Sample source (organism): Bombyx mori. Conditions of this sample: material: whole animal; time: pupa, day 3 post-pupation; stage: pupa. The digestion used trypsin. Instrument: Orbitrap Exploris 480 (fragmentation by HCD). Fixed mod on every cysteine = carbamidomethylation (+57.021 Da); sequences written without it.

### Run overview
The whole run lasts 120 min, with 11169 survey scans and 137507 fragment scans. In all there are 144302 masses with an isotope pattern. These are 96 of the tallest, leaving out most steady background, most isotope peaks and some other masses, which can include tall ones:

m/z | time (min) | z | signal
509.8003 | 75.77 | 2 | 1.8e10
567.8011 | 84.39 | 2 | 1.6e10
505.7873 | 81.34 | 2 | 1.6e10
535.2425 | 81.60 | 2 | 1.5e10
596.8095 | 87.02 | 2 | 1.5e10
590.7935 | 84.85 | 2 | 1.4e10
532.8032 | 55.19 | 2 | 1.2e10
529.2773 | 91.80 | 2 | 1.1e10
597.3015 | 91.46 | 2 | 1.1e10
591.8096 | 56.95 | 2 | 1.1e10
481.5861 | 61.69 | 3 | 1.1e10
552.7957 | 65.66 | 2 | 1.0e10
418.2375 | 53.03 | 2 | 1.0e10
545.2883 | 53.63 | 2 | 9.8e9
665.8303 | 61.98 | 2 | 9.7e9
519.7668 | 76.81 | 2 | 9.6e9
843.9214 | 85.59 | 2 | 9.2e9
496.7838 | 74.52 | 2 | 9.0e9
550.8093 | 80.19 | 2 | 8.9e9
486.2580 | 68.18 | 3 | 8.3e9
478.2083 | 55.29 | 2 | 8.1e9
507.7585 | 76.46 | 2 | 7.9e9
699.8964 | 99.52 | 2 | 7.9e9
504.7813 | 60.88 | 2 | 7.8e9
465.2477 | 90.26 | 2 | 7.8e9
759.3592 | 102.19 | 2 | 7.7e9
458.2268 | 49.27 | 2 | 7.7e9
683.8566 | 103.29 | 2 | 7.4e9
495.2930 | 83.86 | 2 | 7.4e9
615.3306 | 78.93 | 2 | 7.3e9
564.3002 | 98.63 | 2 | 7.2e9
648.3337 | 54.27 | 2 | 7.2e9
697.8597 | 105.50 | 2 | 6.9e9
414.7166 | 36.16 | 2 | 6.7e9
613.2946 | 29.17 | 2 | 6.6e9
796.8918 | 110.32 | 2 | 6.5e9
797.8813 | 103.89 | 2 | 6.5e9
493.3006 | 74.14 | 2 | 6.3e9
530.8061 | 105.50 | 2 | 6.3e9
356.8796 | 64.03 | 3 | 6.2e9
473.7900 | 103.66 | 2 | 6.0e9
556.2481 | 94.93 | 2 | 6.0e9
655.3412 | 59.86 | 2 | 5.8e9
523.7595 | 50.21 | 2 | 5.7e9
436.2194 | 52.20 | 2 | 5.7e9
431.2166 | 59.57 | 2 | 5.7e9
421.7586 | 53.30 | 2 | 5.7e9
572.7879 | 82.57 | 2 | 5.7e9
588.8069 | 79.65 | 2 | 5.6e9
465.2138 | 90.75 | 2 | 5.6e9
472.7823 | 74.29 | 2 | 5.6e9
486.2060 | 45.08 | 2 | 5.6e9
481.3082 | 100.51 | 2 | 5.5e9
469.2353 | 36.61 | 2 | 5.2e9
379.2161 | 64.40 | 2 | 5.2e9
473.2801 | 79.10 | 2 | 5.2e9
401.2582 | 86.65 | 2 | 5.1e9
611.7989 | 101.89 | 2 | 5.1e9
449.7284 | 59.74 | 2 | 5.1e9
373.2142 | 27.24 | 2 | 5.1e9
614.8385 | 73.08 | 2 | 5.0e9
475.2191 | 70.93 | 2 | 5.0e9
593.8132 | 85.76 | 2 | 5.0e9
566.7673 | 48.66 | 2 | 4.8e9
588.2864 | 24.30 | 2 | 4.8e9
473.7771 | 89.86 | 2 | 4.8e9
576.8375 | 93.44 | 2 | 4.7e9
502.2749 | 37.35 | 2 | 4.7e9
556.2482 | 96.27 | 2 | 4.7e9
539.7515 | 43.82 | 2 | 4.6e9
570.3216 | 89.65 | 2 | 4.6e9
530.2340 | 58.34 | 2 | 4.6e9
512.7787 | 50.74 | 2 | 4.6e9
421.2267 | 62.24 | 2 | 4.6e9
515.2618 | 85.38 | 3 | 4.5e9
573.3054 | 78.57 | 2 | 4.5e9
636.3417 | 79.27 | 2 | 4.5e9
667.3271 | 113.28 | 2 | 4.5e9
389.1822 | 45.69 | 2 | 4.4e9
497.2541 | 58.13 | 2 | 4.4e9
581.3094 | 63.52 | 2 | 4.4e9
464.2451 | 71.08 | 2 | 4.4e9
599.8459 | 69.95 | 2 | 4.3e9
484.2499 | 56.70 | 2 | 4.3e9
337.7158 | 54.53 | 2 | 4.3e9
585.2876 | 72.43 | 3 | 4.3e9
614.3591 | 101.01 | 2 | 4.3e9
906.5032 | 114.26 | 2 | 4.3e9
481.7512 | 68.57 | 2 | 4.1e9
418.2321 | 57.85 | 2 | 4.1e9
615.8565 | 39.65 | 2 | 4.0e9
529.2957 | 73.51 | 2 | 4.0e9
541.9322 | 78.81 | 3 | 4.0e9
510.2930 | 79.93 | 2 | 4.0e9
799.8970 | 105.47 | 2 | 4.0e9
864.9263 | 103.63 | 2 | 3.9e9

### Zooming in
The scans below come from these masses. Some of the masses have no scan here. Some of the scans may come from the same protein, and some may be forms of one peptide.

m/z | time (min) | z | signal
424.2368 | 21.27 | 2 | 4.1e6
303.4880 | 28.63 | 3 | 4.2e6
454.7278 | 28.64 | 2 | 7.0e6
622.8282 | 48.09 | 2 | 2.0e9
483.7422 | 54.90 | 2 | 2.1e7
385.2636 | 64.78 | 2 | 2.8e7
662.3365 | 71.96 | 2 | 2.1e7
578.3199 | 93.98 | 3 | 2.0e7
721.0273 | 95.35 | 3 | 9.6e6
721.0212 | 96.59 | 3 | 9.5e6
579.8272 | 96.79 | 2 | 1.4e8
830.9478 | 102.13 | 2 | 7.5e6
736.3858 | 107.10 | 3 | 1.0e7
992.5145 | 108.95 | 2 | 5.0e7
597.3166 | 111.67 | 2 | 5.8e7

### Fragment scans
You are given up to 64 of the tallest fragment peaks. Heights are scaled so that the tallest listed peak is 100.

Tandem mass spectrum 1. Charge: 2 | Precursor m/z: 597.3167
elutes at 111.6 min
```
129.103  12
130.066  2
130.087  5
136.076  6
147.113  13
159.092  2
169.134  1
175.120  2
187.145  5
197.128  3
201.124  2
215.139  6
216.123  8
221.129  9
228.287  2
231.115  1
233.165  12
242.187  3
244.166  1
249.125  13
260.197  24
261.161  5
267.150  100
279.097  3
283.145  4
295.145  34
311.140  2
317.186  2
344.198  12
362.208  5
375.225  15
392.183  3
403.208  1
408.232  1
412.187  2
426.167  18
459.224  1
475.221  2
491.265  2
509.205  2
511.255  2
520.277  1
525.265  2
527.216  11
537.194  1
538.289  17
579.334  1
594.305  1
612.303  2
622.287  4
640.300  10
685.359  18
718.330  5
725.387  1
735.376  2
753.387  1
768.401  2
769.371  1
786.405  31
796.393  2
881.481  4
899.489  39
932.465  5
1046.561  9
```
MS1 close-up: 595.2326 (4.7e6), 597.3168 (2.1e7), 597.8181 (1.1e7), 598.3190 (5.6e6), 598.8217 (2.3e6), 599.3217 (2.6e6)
Interpretation: FFLTFYDLK
Estimated confidence: 99%
Fragment matches:
129.10 y1-H2O
130.09 y1-NH3
136.08 imm Y
147.11 y1
187.15 internal-LT-CO
197.13 internal-LT-H2O
215.14 internal-LT
221.13 internal-TF-CO
231.12 internal-TF-H2O
233.17 internal-FL-CO
242.19 y2-H2O
249.13 internal-TF
260.20 y2
261.16 internal-FL
267.15 a2
279.10 internal-YD
283.15 internal-FY-CO
295.15 b2
311.14 internal-FY
344.20 internal-FLT-H2O
362.21 internal-FLT
375.23 y3
392.18 internal-YDL
408.23 b3
412.19 internal-TFY
426.17 internal-FYD
491.27 b4-H2O
520.28 y4-H2O
527.22 internal-TFYD
538.29 y4
685.36 y5
768.40 y6-H2O
786.41 y6
881.48 y7-H2O
899.49 y7
1046.56 y8

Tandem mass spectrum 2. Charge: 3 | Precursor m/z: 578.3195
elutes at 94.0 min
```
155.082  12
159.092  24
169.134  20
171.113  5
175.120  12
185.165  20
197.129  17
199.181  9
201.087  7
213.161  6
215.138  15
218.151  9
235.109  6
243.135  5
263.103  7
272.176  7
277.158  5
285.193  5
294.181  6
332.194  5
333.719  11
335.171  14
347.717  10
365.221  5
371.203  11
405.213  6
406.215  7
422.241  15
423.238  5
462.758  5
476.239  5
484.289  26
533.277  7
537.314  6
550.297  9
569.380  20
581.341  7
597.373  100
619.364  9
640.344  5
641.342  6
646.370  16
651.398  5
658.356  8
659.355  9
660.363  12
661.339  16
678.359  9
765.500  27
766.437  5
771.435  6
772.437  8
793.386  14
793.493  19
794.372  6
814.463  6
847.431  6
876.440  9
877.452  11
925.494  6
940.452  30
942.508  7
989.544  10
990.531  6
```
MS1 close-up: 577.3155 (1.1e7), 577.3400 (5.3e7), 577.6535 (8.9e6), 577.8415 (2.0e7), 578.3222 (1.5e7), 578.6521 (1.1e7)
Interpretation: VRDLLPVFDQQGFAK
Estimated confidence: 99%
Fragment matches:
218.15 y2
347.72 b6^2
365.22 y3
371.20 b3
405.21 y4-NH3
422.24 y4
484.29 b4
533.28 y5-NH3
550.30 y5
569.38 a5
597.37 b5
678.36 y6
765.50 a7
793.39 y7
793.49 b7
940.45 y8

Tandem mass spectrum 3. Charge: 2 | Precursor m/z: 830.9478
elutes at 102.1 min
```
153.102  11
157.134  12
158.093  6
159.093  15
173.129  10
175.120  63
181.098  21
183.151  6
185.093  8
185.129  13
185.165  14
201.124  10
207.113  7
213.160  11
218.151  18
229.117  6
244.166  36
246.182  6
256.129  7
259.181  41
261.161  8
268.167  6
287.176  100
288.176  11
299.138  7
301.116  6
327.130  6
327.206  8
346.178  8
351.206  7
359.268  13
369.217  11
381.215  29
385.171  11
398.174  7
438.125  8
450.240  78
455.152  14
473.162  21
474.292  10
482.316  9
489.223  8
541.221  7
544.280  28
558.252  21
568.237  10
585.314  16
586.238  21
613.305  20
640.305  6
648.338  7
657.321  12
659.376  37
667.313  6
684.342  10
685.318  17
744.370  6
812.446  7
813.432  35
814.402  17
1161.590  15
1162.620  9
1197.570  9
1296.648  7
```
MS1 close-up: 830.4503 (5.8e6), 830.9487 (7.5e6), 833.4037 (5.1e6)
Interpretation: ALTTIDGELVSSMVPK
Estimated confidence: 90%
Fragment matches:
157.13 a2
185.13 b2
244.17 y2
268.17 b3-H2O
369.22 b4-H2O
544.28 y5-NH3
648.34 y6
1161.59 y11

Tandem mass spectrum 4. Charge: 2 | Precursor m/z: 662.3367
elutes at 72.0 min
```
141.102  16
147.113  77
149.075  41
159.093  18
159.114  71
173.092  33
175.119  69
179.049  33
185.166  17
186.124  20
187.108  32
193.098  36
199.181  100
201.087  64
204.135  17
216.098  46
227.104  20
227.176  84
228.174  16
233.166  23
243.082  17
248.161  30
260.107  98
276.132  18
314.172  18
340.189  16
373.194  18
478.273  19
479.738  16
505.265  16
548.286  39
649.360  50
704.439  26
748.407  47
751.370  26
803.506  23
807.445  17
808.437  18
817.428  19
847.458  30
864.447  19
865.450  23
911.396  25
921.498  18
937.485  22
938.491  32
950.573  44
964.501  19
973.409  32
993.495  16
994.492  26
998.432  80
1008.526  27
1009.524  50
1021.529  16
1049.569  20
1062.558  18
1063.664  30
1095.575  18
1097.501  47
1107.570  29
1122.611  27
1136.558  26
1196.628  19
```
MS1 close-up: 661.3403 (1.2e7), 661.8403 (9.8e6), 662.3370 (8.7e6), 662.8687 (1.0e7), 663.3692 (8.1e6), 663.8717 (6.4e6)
Interpretation: LLVSCSADMSIK
Estimated confidence: 99%
Fragment matches:
147.11 y1
199.18 a2
227.18 b2
478.27 y4
751.37 y7
911.40 y8
998.43 y9
1097.50 y10

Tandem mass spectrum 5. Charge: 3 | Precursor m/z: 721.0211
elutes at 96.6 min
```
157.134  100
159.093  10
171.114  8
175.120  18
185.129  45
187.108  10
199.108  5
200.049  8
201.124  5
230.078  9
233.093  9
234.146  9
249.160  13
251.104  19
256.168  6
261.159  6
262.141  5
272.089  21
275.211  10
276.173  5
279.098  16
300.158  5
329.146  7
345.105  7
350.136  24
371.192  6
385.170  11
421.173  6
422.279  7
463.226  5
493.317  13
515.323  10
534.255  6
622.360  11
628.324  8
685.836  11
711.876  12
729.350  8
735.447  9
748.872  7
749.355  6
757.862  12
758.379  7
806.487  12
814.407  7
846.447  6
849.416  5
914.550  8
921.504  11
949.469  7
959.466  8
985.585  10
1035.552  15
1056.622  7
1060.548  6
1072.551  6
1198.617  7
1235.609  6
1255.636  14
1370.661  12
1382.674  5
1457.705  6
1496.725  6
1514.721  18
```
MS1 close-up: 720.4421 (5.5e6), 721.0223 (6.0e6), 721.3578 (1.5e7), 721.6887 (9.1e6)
Interpretation: AIADYLGSN[+0.9840]GYNDALEAFKK
Estimated confidence: 99%
Fragment matches:
157.13 a2
171.11 internal-LG
185.13 b2
230.08 internal-ND
251.10 internal-DY-CO
256.17 b3
275.21 y2
276.17 internal-FK
279.10 internal-DY
300.16 internal-IAD
350.14 internal-ADY
371.19 b4
422.28 y3
493.32 y4
534.26 b5
622.36 y5
628.32 y11^2
685.84 y12^2
729.35 y13^2
735.45 y6
749.36 y14-NH3^2
757.86 y14^2
806.49 y7
814.41 y15^2
921.50 y8
1035.55 y9
1198.62 y10
1255.64 y11
1370.66 y12
1457.71 y13
1496.73 y14-H2O
1514.72 y14

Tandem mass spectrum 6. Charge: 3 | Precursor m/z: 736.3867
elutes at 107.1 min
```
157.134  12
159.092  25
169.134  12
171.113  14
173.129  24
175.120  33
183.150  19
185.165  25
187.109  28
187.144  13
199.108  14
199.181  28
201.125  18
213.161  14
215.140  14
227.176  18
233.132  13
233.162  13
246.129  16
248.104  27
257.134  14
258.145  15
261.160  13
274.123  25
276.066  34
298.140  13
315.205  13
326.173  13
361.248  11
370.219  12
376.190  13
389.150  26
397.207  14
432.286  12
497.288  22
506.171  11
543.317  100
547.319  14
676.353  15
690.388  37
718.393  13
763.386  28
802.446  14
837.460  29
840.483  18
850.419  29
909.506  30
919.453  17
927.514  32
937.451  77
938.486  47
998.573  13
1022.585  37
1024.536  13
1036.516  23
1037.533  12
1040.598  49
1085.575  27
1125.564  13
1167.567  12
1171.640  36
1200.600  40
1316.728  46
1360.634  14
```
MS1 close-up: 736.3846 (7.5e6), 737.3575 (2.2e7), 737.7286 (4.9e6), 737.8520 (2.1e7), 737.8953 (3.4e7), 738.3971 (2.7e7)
Interpretation: VIFHPVFSLMVSSSEDATIK
Estimated confidence: 99%
Fragment matches:
185.17 a2
213.16 b2
361.25 y3
432.29 y4
497.29 b4
547.32 y5
676.35 y6
763.39 y7
840.48 b7
850.42 y8
909.51 b8-H2O
919.45 y9-H2O
927.51 b8
937.45 y9
1022.59 b9-H2O
1036.52 y10
1040.60 b9
1167.57 y11
1171.64 b10
Another precursor seems to contribute: ICDFTFFPGIEK, 2+, precursor 737.36. Ions: b2 274.12, b3 389.15, y5 543.32, y6 690.39, y7 837.46, y9 1085.58, y10 1200.60, y11 1360.63

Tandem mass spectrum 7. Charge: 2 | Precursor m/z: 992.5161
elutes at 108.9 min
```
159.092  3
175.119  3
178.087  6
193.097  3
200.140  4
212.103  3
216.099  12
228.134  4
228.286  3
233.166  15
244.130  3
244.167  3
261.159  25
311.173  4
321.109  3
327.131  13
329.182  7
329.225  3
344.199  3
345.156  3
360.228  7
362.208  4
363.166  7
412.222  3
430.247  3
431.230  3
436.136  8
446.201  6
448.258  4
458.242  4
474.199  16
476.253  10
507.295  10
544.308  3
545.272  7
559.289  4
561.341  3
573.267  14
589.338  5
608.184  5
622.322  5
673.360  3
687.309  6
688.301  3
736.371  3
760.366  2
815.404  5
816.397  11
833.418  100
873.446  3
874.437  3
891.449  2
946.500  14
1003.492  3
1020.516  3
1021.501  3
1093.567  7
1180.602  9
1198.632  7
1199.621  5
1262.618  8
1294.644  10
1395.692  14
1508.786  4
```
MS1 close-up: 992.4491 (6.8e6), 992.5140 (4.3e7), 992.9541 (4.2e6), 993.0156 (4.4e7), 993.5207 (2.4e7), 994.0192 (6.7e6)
Interpretation: IFTNLTNSFIPNDFVNK
Estimated confidence: 99%
Fragment matches:
200.14 internal-NL-CO
212.10 internal-PN
216.10 internal-TN
228.13 internal-NL
233.17 a2
244.13 y2-NH3
261.16 b2
311.17 internal-TNL-H2O
327.13 internal-PND
329.18 internal-TNL
344.20 b3-H2O
345.16 internal-FTN-H2O
360.23 y3
362.21 b3
363.17 internal-FTN
448.26 a4
458.24 b4-H2O
474.20 internal-PNDF
476.25 b4
507.30 y4
561.34 a5
573.27 internal-PNDFV
589.34 b5
622.32 y5
673.36 b6-NH3
687.31 internal-PNDFVN
736.37 y6
815.40 y7-H2O
816.40 y7-NH3
833.42 y7
873.45 b8-H2O
874.44 b8-NH3
891.45 b8
946.50 y8
1020.52 b9-H2O
1021.50 b9-NH3
1093.57 y9
1180.60 y10
1294.64 y11
1395.69 y12
1508.79 y13

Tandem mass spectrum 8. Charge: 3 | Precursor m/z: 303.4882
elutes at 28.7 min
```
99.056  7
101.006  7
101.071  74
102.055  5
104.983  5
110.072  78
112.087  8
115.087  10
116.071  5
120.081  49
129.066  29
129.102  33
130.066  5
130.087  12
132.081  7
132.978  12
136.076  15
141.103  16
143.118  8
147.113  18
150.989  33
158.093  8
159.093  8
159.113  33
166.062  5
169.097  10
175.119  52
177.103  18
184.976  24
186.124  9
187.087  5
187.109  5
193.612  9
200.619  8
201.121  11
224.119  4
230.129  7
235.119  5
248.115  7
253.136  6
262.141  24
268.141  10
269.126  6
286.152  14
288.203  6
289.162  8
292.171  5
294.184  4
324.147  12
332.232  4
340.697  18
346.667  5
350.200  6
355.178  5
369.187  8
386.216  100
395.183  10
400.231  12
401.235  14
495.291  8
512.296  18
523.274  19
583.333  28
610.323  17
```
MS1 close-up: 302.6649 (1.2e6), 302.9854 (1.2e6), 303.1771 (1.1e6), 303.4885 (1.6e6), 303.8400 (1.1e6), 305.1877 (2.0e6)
Interpretation: GAAWHPGGR
Estimated confidence: 99%
Fragment matches:
101.07 a2
110.07 imm H
112.09 imm R-NH3
129.07 b2
158.09 y1-NH3
159.09 imm W
175.12 y1
193.61 y4^2
235.12 internal-HP
262.14 y5^2
289.16 y3
324.15 internal-WH
346.67 y6-NH3^2
355.18 y6^2
369.19 y4-NH3
386.22 y4
395.18 internal-AWH
523.27 y5

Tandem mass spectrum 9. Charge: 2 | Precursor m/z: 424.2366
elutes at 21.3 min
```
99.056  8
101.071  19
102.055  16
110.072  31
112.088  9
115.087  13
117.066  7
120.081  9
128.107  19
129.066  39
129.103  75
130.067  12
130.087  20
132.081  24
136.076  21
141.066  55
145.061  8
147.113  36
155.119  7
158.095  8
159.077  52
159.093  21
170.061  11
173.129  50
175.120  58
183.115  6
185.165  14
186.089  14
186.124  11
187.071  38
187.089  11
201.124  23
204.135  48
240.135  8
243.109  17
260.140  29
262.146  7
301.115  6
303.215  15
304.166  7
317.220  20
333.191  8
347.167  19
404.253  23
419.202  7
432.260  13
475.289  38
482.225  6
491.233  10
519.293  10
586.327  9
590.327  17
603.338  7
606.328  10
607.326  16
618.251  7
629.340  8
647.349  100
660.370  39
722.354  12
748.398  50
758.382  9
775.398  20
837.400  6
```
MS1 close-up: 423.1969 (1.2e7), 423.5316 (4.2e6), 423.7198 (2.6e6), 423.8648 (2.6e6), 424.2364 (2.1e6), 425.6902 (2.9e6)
Interpretation: VTGGTVSAR
Estimated confidence: 99%
Fragment matches:
112.09 imm R-NH3
158.10 y1-NH3
173.13 a2
175.12 y1
183.12 b2-H2O
201.12 b2
240.14 b3-H2O
333.19 y3
432.26 y4
590.33 y6
629.34 y7-H2O
647.35 y7
748.40 y8

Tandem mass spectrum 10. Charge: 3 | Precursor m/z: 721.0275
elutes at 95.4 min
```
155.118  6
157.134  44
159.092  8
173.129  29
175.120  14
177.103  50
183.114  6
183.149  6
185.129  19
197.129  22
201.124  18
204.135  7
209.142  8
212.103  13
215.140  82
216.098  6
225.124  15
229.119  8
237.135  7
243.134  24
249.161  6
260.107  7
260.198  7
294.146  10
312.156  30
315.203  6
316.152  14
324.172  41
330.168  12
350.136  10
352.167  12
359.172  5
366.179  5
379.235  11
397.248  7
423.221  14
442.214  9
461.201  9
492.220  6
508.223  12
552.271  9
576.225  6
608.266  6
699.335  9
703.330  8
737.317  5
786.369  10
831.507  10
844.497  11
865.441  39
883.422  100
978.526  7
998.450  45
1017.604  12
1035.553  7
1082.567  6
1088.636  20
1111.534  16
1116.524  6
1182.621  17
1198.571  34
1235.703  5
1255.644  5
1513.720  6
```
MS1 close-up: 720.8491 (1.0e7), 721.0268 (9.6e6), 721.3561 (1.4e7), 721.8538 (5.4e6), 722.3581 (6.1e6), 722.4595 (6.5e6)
Interpretation: AIADYLGSNGYNDALEAFKK picked at isotope +1
Estimated confidence: 45%
Fragment matches:
157.13 a2
185.13 b2
1035.55 y9
1255.64 y11
1513.72 y14

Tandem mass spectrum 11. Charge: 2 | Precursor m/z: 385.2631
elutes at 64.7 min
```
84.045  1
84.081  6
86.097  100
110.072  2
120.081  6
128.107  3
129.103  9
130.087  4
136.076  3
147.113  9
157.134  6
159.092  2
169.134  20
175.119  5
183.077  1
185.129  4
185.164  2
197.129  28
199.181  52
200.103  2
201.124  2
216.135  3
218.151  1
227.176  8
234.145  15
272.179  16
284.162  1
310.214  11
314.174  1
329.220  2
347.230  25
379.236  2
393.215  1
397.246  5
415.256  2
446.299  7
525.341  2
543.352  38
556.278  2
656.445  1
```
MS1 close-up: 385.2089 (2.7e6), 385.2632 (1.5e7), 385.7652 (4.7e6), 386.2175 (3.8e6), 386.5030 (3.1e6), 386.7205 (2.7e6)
Interpretation: IIPVLSK
Estimated confidence: 98%
Fragment matches:
84.08 imm K-NH3
86.10 imm L/I
129.10 y1-H2O
130.09 y1-NH3
147.11 y1
169.13 internal-PV-CO
197.13 internal-PV
199.18 a2
201.12 internal-LS
216.14 y2-H2O
227.18 b2
234.15 y2
272.18 y5^2
310.21 internal-IPV
329.22 y3-H2O
347.23 y3
397.25 internal-PVLS
446.30 y4
525.34 y5-H2O
543.35 y5

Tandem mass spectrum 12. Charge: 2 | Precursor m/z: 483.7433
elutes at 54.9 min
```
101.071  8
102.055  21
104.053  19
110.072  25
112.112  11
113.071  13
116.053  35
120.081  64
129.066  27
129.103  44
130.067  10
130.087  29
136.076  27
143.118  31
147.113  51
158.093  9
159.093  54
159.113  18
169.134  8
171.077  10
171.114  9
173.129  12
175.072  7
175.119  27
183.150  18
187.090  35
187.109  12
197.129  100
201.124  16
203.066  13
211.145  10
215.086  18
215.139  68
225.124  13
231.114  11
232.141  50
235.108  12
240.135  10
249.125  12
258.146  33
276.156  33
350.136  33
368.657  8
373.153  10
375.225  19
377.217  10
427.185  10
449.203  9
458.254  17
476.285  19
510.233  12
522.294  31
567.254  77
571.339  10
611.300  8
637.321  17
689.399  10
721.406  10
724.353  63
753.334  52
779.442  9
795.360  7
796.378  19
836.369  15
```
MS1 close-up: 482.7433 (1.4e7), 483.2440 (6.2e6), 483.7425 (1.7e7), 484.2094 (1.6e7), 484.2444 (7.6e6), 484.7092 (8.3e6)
Interpretation: EISDFVEK
Estimated confidence: 99%
Fragment matches:
102.06 a1
120.08 imm F
129.10 y1-H2O
130.09 y1-NH3
147.11 y1
215.14 a2
225.12 b2-H2O
258.15 y2-H2O
276.16 y2
350.14 internal-SDF
375.23 y3
427.19 b4-H2O
449.20 internal-SDFV
522.29 y4
637.32 y5
724.35 y6

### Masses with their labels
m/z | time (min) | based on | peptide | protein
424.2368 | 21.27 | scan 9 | VTGGTVSAR | Gag protein (A0A8R2M7U2)
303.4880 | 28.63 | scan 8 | GAAWHPGGR | Lissencephaly-1 homolog (A0A8R2QT64)
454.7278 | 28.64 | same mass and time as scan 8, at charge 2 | GAAWHPGGR | Lissencephaly-1 homolog (A0A8R2QT64)
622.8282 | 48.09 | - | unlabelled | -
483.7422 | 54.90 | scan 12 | EISDFVEK | L-dopachrome isomerase (A0A8R1WPC1)
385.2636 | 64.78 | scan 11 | IIPVLSK | L-dopachrome isomerase (A0A8R1WPC1)
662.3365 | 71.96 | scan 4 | LLVSCSADMSIK | Lissencephaly-1 homolog (A0A8R2QT64)
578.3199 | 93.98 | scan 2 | VRDLLPVFDQQGFAK | Gag protein (A0A8R2M7U2)
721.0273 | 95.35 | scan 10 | AIADYLGSNGYNDALEAFKK picked at isotope +1 (only a guess) | Lissencephaly-1 homolog (A0A8R2QT64), if the peptide is right
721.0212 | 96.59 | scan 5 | AIADYLGSN[+0.9840]GYNDALEAFKK | Lissencephaly-1 homolog (A0A8R2QT64)
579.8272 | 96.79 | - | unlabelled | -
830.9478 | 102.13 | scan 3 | ALTTIDGELVSSMVPK | Gag protein (A0A8R2M7U2)
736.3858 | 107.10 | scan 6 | VIFHPVFSLMVSSSEDATIK | Lissencephaly-1 homolog (A0A8R2QT64)
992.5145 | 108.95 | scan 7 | IFTNLTNSFIPNDFVNK | L-dopachrome isomerase (A0A8R1WPC1)
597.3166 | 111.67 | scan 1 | FFLTFYDLK | L-dopachrome isomerase (A0A8R1WPC1)

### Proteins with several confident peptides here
- Scans 1, 7, 11 and 12: 4 peptides of L-dopachrome isomerase (101743564, A0A8R1WPC1). These scans cover residues 6-29, 80-87 and 96-104 of its 120 residues.
- Scans 2, 3 and 9: 3 peptides of Gag protein (A0A8R2M7U2). These scans cover residues 589-604 and 656-679 of its 693 residues.
- Scans 4, 5, 6 and 8: 4 peptides of Lissencephaly-1 homolog (A0A8R2QT64). These scans cover residues 16-35, 114-133, 164-175 and 344-352 of its 411 residues. Scan 10 may belong here too.